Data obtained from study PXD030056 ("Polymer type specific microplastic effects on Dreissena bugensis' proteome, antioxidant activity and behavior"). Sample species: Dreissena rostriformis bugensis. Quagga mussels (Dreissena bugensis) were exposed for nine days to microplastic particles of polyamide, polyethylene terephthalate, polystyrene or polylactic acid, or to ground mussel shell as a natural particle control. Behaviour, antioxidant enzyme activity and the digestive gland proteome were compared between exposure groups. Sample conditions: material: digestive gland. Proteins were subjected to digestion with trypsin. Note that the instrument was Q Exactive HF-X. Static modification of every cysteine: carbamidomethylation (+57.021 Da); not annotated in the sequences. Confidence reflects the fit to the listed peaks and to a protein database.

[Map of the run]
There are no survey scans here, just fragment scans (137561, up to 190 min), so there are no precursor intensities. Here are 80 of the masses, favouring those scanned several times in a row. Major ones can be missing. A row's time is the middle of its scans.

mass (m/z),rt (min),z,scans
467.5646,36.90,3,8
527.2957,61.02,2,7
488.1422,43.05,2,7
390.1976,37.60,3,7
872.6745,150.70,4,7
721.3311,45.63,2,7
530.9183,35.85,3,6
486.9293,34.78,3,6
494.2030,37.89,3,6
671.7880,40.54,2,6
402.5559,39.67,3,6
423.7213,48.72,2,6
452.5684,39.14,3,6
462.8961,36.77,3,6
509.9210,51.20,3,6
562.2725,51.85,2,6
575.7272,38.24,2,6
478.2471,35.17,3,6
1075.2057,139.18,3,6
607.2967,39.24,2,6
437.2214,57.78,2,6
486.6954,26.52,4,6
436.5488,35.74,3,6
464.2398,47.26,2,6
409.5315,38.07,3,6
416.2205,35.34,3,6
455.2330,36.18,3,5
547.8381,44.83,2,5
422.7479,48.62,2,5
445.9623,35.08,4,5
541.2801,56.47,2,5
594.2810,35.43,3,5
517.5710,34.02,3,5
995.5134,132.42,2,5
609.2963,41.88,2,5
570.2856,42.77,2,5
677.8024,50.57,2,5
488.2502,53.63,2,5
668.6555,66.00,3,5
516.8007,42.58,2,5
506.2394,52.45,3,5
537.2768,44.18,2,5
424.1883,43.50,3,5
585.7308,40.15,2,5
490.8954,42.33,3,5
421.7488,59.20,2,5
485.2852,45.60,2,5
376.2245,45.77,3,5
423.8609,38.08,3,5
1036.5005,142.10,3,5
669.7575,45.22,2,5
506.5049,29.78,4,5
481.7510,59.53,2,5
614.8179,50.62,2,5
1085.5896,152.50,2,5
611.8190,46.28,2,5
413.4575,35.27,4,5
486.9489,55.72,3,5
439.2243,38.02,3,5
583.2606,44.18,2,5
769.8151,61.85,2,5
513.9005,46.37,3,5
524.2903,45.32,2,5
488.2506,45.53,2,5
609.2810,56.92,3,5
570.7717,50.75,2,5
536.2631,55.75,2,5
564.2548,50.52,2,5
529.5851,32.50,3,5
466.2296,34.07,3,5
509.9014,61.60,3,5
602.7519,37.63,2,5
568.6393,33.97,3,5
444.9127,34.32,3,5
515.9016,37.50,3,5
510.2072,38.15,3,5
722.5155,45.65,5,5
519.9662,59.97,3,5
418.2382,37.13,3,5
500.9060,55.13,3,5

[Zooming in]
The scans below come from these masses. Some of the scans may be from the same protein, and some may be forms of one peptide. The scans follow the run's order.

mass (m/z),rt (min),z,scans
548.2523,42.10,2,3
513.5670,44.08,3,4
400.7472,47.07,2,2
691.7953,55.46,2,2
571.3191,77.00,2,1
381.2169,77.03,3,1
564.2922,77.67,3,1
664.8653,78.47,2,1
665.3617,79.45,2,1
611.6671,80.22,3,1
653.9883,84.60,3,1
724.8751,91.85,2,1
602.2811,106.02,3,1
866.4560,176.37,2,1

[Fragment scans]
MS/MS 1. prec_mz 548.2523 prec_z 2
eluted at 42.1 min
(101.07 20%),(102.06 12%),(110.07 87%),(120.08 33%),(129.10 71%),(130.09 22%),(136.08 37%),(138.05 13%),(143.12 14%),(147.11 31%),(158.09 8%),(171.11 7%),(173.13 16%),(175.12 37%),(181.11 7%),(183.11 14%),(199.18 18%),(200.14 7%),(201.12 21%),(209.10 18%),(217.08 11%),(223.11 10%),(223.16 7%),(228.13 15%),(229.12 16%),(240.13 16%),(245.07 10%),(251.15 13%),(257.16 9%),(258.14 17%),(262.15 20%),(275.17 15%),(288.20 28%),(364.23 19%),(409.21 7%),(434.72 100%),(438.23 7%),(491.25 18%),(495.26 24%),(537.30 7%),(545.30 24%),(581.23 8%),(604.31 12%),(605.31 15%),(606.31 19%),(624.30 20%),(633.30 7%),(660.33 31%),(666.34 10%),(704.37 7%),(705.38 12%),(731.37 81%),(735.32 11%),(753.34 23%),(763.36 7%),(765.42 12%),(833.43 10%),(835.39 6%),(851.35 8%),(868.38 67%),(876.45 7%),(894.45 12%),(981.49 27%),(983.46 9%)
Hits:
#1 GGLDEEGYQK | 0.99
Source protein: Uncharacterized protein (DPMN_042002, A0A9D4CZZ9, Dreissena polymorpha)
Peak annotations: 147.11 y1; 275.17 y2; 438.23 y3; 495.26 y4; 624.30 y5; 753.34 y6; 228.13 b3; 129.10 y1-H2O; 130.09 y1-NH3; 257.16 y2-H2O; 258.14 y2-NH3; 735.32 y6-H2O; 851.35 y7-NH3; 200.14 a3; 101.07 Q immonium; 102.06 E immonium; 136.08 Y immonium

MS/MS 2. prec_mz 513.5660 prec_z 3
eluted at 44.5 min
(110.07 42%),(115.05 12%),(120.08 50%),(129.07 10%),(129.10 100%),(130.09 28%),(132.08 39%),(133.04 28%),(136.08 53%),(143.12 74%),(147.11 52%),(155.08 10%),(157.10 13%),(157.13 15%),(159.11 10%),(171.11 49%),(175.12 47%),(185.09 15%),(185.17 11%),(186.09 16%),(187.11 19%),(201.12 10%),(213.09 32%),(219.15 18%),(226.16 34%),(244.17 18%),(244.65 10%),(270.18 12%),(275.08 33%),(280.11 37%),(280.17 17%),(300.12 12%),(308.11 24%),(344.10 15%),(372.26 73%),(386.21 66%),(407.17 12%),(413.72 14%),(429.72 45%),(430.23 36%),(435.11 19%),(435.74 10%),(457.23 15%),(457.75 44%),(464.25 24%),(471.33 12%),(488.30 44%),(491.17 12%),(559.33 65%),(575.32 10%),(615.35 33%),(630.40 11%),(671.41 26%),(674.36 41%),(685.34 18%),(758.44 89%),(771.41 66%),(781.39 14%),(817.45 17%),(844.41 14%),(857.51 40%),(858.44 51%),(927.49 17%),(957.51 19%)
Hits:
#1 NCCFVSPDAGGAKR | 0.99
Source protein: ribose-phosphate diphosphokinase (DPMN_115477, A0A9D4KM13, Dreissena polymorpha)
Peak annotations: 175.12 y1; 488.30 y5; 244.65 y5(2+); 559.33 y6; 280.17 y6(2+); 674.36 y7; 771.41 y8; 386.21 y8(2+); 858.44 y9; 429.72 y9(2+); 957.51 y10; 275.08 b2; 435.11 b3; 186.09 internal-AGG; 300.12 internal-SPD; 407.17 internal-CFV; 120.08 F immonium; 133.04 C(cam) immonium

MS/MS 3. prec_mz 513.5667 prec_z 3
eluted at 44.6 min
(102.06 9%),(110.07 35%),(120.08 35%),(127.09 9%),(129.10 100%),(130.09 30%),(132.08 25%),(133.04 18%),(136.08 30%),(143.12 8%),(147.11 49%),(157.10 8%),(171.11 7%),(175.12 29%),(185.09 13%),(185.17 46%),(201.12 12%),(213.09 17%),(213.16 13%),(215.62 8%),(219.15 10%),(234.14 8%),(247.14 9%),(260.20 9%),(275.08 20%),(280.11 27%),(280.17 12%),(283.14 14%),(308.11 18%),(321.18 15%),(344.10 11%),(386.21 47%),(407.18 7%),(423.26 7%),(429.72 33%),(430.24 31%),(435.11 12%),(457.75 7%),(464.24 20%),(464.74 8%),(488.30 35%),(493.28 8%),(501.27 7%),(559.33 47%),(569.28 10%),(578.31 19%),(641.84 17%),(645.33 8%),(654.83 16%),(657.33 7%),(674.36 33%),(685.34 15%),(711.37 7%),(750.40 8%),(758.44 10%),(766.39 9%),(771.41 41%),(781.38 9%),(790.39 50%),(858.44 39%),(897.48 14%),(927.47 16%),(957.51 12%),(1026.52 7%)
Same precursor as scan 2 and at about the same time. Recurring here: that scan's y6, y6(2+), y7, y8, y8(2+), y9, y9(2+) and y10.
Hits:
#1 NCCFVSPDAGGAKR | 0.99
Source protein: ribose-phosphate diphosphokinase (DPMN_115477, A0A9D4KM13, Dreissena polymorpha)
Peak annotations: 175.12 y1; 488.30 y5; 559.33 y6; 280.17 y6(2+); 674.36 y7; 771.41 y8; 386.21 y8(2+); 858.44 y9; 429.72 y9(2+); 957.51 y10; 275.08 b2; 435.11 b3; 657.33 y7-NH3; 407.18 internal-CFV; 120.08 F immonium; 133.04 C(cam) immonium

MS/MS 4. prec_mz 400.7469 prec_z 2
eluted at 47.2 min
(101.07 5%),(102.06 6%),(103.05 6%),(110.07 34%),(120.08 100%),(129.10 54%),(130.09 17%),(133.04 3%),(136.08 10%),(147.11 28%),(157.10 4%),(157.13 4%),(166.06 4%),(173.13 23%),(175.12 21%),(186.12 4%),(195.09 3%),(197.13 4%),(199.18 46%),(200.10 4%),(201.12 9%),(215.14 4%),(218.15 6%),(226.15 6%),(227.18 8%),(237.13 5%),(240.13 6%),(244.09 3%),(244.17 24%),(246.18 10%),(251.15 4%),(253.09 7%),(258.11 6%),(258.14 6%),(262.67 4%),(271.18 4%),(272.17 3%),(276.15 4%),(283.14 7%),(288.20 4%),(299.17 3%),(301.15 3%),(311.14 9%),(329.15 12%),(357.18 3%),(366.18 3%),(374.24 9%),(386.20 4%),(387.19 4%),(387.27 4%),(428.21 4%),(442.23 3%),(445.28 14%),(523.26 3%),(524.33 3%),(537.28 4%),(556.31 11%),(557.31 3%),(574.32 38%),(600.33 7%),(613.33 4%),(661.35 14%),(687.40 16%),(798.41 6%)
Hits:
#1 LLEAGAVK | 0.95
Source protein: ribose-phosphate diphosphokinase (DPMN_115477, A0A9D4KM13, Dreissena polymorpha)
Peak annotations: 147.11 y1; 246.18 y2; 374.24 y4; 445.28 y5; 574.32 y6; 687.40 y7; 227.18 b2; 129.10 y1-H2O; 130.09 y1-NH3; 556.31 y6-H2O; 199.18 a2; 200.10 internal-AGA; 299.17 internal-AGAV; 329.15 internal-EAGA; 102.06 E immonium

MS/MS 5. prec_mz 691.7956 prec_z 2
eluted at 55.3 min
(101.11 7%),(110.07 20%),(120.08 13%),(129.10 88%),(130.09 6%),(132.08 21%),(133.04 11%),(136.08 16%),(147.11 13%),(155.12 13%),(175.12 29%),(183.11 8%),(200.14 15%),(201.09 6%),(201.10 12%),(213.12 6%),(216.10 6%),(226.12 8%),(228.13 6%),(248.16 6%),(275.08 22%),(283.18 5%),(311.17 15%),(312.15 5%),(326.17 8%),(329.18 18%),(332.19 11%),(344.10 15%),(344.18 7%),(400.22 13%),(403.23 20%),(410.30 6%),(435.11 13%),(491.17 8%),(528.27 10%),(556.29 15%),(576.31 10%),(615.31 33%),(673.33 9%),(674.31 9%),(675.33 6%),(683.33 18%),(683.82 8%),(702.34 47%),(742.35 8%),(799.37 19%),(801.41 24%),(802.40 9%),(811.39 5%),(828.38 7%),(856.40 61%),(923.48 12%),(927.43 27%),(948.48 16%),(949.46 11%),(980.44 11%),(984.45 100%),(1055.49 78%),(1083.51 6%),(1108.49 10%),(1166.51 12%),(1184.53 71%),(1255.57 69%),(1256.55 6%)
Against scan 2, the neutral mass is about 156.10 Da lighter. Recurring here: scan 2's b2 and b3. Moved by the same mass: that scan's y5 to 332.19 (y4 here), y6 to 403.23 (y5 here), y8 to 615.31 (y7 here), y9 to 702.34 (y8 here), y10 to 801.41 (y9 here).
Hits:
#1 NCCFVSPDAGGAK | 0.99
Source protein: ribose-phosphate diphosphokinase (DPMN_115477, A0A9D4KM13, Dreissena polymorpha)
Peak annotations: 147.11 y1; 332.19 y4; 403.23 y5; 615.31 y7; 702.34 y8; 801.41 y9; 948.48 y10; 275.08 b2; 435.11 b3; 129.10 y1-H2O; 130.09 y1-NH3; 101.11 K immonium; 120.08 F immonium; 133.04 C(cam) immonium
Another precursor seems to contribute: KAEAGAGGGEFSFR/2 at m/z 692.33, with 175.12 y1; 200.14 b2; 329.18 b3; 742.35 y6; 799.37 y7; 856.40 y8; 927.43 y9; 984.45 y10; 1055.49 y11; 1184.53 y12; 1255.57 y13

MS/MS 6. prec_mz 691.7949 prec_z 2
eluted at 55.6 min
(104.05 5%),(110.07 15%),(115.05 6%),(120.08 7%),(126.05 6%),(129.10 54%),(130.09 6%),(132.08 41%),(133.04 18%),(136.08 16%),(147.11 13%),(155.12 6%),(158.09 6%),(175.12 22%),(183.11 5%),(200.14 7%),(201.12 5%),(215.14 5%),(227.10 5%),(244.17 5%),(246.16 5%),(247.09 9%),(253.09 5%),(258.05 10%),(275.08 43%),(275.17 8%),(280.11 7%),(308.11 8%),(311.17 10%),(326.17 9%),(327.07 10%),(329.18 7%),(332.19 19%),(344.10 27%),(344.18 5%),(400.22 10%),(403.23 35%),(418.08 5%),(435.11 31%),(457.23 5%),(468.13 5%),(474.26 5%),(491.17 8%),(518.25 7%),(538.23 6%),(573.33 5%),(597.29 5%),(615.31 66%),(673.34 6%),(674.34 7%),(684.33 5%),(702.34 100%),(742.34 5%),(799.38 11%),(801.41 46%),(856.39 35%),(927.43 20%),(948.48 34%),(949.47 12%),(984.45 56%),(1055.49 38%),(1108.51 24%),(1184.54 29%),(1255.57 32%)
Same precursor as scan 5 and at about the same time. Shared peaks include that scan's b3, y1, y4, y5, y7, y8, y9 and y10.
Hits:
#1 NCCFVSPDAGGAK | 0.99
Source protein: ribose-phosphate diphosphokinase (DPMN_115477, A0A9D4KM13, Dreissena polymorpha)
Peak annotations: 147.11 y1; 275.17 y3; 332.19 y4; 403.23 y5; 518.25 y6; 615.31 y7; 702.34 y8; 801.41 y9; 948.48 y10; 1108.51 y11; 275.08 b2; 435.11 b3; 129.10 y1-H2O; 130.09 y1-NH3; 201.12 y2-NH3; 684.33 y8-H2O; 258.05 b2-NH3; 418.08 b3-NH3; 247.09 a2; 115.05 internal-GG; 280.11 internal-CF-CO; 308.11 internal-CF; 468.13 internal-CCF; 120.08 F immonium; 133.04 C(cam) immonium
Another precursor seems to contribute: KAEAGAGGGEFSFR/2 at m/z 692.33, with 175.12 y1; 200.14 b2; 329.18 b3; 400.22 b4; 799.38 y7; 856.39 y8; 927.43 y9; 984.45 y10; 1055.49 y11; 1255.57 y13

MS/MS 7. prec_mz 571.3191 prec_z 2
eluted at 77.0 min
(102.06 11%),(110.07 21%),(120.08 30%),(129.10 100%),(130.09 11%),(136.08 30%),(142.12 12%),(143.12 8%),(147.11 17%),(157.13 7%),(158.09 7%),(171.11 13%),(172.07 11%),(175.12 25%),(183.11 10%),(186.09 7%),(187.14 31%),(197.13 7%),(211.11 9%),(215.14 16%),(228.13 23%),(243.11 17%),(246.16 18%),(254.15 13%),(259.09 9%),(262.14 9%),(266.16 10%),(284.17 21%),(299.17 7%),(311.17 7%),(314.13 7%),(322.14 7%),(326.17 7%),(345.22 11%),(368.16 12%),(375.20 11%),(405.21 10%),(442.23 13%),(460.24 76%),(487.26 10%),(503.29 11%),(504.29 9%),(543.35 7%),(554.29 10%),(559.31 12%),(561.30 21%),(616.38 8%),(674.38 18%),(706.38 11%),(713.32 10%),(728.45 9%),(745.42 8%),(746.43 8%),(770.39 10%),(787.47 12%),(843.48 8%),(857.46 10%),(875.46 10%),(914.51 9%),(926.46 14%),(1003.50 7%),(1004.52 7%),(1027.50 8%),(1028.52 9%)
Hits:
#1 LNADFALIHK | 0.99
Source protein: ribose-phosphate diphosphokinase (DPMN_115477, A0A9D4KM13, Dreissena polymorpha)
Peak annotations: 147.11 y1; 284.17 y2; 728.45 y6; 843.48 y7; 914.51 y8; 228.13 b2; 299.17 b3; 129.10 y1-H2O; 130.09 y1-NH3; 266.16 y2-H2O; 211.11 b2-NH3; 110.07 H immonium; 120.08 F immonium

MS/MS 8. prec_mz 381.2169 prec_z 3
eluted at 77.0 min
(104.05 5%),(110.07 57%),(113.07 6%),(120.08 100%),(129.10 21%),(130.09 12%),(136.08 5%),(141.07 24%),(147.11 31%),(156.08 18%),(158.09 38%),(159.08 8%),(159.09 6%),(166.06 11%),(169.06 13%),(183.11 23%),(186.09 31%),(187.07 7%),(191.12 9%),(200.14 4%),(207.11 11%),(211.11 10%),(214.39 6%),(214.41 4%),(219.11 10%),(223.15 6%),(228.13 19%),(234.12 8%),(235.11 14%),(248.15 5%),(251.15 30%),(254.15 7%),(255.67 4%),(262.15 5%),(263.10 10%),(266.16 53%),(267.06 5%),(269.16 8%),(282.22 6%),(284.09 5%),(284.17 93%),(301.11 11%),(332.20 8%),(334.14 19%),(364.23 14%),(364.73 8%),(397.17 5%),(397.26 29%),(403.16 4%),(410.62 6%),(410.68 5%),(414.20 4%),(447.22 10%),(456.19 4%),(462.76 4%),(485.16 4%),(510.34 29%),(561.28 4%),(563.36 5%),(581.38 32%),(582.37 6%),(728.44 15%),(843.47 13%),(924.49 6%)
The same neutral mass as scan 7, at another charge and at about the same time. The peaks in common include scan 7's b2, y1, y2, y6 and y7.
Hits:
#1 LNADFALIHK | 0.99
Source protein: ribose-phosphate diphosphokinase (DPMN_115477, A0A9D4KM13, Dreissena polymorpha)
Peak annotations: 147.11 y1; 284.17 y2; 397.26 y3; 510.34 y4; 255.67 y4(2+); 581.38 y5; 728.44 y6; 364.73 y6(2+); 843.47 y7; 228.13 b2; 414.20 b4; 129.10 y1-H2O; 130.09 y1-NH3; 266.16 y2-H2O; 211.11 b2-NH3; 397.17 b4-NH3; 200.14 a2; 158.09 internal-NA-CO; 159.08 internal-AD-CO; 186.09 internal-NA; 187.07 internal-AD; 191.12 internal-FA-CO; 219.11 internal-FA; 223.15 internal-IH-CO; 235.11 internal-DF-CO; 251.15 internal-IH; 263.10 internal-DF; 301.11 internal-NAD; 332.20 internal-FAL; 334.14 internal-ADF; 364.23 internal-LIH; 447.22 internal-DFAL; 110.07 H immonium; 120.08 F immonium

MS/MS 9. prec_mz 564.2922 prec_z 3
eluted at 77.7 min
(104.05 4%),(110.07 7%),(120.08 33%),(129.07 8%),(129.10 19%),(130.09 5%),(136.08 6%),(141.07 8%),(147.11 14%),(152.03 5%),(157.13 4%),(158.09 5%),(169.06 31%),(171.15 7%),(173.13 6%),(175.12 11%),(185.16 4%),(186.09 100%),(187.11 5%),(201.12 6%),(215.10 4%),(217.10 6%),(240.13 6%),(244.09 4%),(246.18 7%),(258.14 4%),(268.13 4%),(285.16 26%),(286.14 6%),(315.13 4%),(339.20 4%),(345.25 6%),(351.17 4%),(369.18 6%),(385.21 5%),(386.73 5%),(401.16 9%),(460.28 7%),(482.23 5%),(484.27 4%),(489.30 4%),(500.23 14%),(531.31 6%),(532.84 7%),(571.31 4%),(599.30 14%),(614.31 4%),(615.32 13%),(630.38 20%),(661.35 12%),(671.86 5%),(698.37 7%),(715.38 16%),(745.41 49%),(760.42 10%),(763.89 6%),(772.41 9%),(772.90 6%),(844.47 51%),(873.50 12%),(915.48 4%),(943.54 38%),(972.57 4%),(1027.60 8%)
Hits:
#1 ANEVSSMVLVGDVKDK | 0.99
Source protein: ribose-phosphate diphosphokinase (DPMN_115477, A0A9D4KM13, Dreissena polymorpha)
Peak annotations: 147.11 y1; 489.30 y4; 661.35 y6; 760.42 y7; 873.50 y8; 972.57 y9; 186.09 b2; 315.13 b3; 715.38 b14(2+); 129.10 y1-H2O; 130.09 y1-NH3; 187.11 y3-NH3(2+); 169.06 b2-NH3; 158.09 a2; 385.21 internal-LVGD; 104.05 M immonium

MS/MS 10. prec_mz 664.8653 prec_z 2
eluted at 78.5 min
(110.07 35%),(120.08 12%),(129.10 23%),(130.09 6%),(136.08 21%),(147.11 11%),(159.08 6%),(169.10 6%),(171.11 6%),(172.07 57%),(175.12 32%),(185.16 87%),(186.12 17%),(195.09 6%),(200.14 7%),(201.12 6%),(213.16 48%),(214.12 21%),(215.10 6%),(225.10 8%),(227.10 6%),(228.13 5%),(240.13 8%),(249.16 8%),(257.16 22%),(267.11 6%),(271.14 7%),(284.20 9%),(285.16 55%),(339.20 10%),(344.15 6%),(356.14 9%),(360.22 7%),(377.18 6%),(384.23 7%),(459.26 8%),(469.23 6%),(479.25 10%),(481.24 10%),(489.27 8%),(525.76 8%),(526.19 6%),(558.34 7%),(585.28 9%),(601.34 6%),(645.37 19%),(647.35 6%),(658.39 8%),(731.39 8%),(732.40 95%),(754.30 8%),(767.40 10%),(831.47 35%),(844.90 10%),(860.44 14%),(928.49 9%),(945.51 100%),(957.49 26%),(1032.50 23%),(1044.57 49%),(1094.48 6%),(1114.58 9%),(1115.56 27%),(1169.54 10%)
Hits:
#1 GNIVNVSSVNGLR | 0.99
Source protein: Uncharacterized protein (DPMN_042002, A0A9D4CZZ9, Dreissena polymorpha)
Peak annotations: 175.12 y1; 459.26 y4; 558.34 y5; 645.37 y6; 732.40 y7; 831.47 y8; 945.51 y9; 1044.57 y10; 172.07 b2; 285.16 b3; 384.23 b4; 928.49 y9-NH3; 481.24 b5-NH3; 257.16 a3; 171.11 internal-GL; 185.16 internal-IV-CO; 186.12 internal-VN-CO; 200.14 internal-NI-CO; 213.16 internal-IV; 214.12 internal-VN; 228.13 internal-NI; 271.14 internal-VNG

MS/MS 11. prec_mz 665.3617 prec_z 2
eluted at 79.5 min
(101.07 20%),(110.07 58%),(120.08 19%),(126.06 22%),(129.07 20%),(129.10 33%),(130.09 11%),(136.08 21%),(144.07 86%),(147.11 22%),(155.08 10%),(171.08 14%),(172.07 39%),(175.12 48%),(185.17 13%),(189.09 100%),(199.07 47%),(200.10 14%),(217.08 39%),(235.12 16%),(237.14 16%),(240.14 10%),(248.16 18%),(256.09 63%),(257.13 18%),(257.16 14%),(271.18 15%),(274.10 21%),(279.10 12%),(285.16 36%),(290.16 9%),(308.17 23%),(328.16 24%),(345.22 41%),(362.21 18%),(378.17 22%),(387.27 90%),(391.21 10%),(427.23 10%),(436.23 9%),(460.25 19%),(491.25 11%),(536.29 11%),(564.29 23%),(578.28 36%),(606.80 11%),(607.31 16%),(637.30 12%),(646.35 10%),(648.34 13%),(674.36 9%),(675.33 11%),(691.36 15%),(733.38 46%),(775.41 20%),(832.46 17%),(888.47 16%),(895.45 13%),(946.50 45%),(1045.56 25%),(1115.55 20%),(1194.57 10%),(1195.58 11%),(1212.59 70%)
Against scan 10, this peptide measures about 0.99 Da heavier. The peaks in common include that scan's b2, b3 and y1. Moved by the same mass: that scan's y4 to 460.25, y6 to 646.35, y7 to 733.38, y8 to 832.46, y9 to 946.50.
Hits:
#1 GNIVNVSSVN(+0.98)GLR | 0.99
Source protein: Uncharacterized protein (DPMN_042002, A0A9D4CZZ9, Dreissena polymorpha)
Peak annotations: 175.12 y1; 345.22 y3; 460.25 y4; 646.35 y6; 733.38 y7; 832.46 y8; 946.50 y9; 1045.56 y10; 172.07 b2; 285.16 b3; 271.18 y2-NH3; 257.16 a3

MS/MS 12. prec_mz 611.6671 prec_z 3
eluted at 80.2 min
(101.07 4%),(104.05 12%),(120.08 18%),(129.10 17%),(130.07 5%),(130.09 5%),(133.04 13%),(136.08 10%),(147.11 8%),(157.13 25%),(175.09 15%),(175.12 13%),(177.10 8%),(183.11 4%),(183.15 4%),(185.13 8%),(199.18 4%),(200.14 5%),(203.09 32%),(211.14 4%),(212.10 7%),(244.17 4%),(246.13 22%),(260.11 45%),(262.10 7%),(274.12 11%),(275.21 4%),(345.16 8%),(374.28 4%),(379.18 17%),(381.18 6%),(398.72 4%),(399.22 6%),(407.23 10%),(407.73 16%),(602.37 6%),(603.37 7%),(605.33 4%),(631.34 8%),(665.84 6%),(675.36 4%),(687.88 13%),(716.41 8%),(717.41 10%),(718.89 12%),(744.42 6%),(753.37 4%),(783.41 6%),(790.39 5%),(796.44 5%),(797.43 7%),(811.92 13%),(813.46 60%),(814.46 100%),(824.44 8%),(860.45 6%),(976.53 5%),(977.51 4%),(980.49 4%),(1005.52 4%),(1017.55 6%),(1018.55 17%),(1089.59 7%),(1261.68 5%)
Hits:
#1 ALCIIGDITKEEDVKK at M+1 | 0.99
Source protein: Uncharacterized protein (DPMN_042002, A0A9D4CZZ9, Dreissena polymorpha)
Peak annotations: 147.11 y1; 275.21 y2; 374.28 y3; 976.53 y8; 1261.68 y11; 631.34 y11(2+); 687.88 y12(2+); 744.42 y13(2+); 824.44 y14(2+); 185.13 b2; 345.16 b3; 129.10 y1-H2O; 130.09 y1-NH3; 157.13 a2; 605.33 precursor-H2O(3+); 133.04 C(cam) immonium

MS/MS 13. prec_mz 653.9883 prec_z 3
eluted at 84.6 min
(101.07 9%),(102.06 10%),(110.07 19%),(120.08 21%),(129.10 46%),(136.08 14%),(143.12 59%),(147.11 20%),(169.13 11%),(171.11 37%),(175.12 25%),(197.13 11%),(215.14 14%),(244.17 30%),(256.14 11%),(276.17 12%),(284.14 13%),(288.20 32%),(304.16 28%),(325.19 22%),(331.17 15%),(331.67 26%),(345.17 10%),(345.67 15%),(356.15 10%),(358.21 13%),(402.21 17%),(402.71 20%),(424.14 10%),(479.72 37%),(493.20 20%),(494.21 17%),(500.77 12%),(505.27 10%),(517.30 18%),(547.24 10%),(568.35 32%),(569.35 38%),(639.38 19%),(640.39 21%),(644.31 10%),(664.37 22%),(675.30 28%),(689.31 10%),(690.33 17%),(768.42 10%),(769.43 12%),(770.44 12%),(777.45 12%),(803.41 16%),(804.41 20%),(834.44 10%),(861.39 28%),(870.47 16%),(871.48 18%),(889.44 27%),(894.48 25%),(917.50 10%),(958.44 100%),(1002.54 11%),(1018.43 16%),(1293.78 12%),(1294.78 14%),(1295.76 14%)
Hits:
#1 FKEAVDAAGIPWQQDER | 0.99
Source protein: Threonine synthase (DPMN_168137, A0A9D4F523, Dreissena polymorpha)
Peak annotations: 175.12 y1; 304.16 y2; 547.24 y4; 675.30 y5; 861.39 y6; 958.44 y7; 479.72 y7(2+); 276.17 b2; 889.44 b9; 1002.54 b10; 101.07 Q immonium; 102.06 E immonium; 120.08 F immonium

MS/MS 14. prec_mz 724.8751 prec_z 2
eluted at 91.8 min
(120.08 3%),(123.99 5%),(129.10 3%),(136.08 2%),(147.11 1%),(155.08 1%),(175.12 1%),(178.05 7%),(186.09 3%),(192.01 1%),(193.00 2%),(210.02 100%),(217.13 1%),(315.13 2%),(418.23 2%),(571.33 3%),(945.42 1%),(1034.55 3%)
Hits:
#1 ANEVSSMVLVGDVK at M+1 | 0.90
Source protein: ribose-phosphate diphosphokinase (DPMN_115477, A0A9D4KM13, Dreissena polymorpha)
Peak annotations: 147.11 y1; 418.23 y4; 1034.55 y10; 186.09 b2; 315.13 b3; 129.10 y1-H2O

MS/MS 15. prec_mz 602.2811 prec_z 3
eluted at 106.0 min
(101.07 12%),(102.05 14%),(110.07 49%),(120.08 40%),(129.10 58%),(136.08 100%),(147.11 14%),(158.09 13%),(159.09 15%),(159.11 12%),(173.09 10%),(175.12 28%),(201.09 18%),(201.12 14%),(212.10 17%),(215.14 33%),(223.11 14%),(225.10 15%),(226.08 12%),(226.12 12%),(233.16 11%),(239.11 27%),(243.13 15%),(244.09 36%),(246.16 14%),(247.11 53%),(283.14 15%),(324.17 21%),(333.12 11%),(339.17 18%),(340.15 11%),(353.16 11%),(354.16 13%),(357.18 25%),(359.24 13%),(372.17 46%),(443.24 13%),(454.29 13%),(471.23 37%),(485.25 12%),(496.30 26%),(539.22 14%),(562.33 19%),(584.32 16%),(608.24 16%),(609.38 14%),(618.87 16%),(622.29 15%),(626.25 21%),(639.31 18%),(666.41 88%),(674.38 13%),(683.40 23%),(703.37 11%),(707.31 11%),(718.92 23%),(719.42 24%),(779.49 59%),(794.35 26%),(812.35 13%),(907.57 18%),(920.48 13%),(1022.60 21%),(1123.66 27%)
Hits:
#1 THNGESVSYLFSHVPM | 0.90
Source protein: ribose-phosphate diphosphokinase (DPMN_115477, A0A9D4KM13, Dreissena polymorpha)
Peak annotations: 247.11 y2; 239.11 b2; 353.16 b3; 539.22 b5; 626.25 b6; 812.35 b8; 608.24 b6-H2O; 707.31 b7-H2O; 354.16 b7-H2O(2+); 794.35 b8-H2O; 324.17 internal-SHV; 372.17 internal-FSH; 471.23 internal-FSHV; 485.25 internal-LFSH; 102.05 E immonium; 110.07 H immonium; 120.08 F immonium; 136.08 Y immonium

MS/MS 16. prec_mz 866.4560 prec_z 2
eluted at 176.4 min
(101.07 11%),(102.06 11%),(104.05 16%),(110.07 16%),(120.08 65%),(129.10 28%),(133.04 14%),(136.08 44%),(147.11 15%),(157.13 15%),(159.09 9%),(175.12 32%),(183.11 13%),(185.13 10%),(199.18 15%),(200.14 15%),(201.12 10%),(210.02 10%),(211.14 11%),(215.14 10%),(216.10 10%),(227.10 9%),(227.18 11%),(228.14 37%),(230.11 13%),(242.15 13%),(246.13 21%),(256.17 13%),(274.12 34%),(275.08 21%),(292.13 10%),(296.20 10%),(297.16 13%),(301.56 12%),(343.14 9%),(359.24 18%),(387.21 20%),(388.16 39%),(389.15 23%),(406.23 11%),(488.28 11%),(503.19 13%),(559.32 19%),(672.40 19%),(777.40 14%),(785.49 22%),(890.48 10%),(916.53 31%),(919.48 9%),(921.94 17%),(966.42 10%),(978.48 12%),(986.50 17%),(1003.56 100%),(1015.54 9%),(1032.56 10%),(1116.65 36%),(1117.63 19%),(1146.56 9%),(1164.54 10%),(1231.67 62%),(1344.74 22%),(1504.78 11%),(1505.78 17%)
Hits: none found

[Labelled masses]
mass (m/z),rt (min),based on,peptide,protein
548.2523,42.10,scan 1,GGLDEEGYQK,Uncharacterized protein (A0A9D4CZZ9)
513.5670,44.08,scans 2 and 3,NCCFVSPDAGGAKR,ribose-phosphate diphosphokinase (A0A9D4KM13)
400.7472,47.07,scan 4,LLEAGAVK,ribose-phosphate diphosphokinase (A0A9D4KM13)
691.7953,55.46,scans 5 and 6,NCCFVSPDAGGAK,ribose-phosphate diphosphokinase (A0A9D4KM13)
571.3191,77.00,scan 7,LNADFALIHK,ribose-phosphate diphosphokinase (A0A9D4KM13)
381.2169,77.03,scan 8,LNADFALIHK,ribose-phosphate diphosphokinase (A0A9D4KM13)
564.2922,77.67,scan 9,ANEVSSMVLVGDVKDK,ribose-phosphate diphosphokinase (A0A9D4KM13)
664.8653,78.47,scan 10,GNIVNVSSVNGLR,Uncharacterized protein (A0A9D4CZZ9)
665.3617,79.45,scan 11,GNIVNVSSVN(+0.98)GLR,Uncharacterized protein (A0A9D4CZZ9)
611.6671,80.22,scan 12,ALCIIGDITKEEDVKK at M+1,Uncharacterized protein (A0A9D4CZZ9)
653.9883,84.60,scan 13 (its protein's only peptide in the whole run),FKEAVDAAGIPWQQDER,Threonine synthase (A0A9D4F523) (rests on one peptide)
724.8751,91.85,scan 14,ANEVSSMVLVGDVK at M+1,ribose-phosphate diphosphokinase (A0A9D4KM13)
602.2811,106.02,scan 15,THNGESVSYLFSHVPM,ribose-phosphate diphosphokinase (A0A9D4KM13)
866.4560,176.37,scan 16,unknown,-

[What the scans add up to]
- Scans 1, 10, 11 and 12: 3 peptides of Uncharacterized protein (DPMN_042002, A0A9D4CZZ9, Dreissena polymorpha). These scans cover residues 34-49, 111-123 and 172-181 of its 233 residues.
- Scans 2, 3, 4, 5, 6, 7, 8, 9, 14 and 15: 7 peptides of ribose-phosphate diphosphokinase (DPMN_115477, A0A9D4KM13, Dreissena polymorpha). These scans cover residues 38-51, 59-68, 73-88, 110-117 and 177-192 of its 192 residues.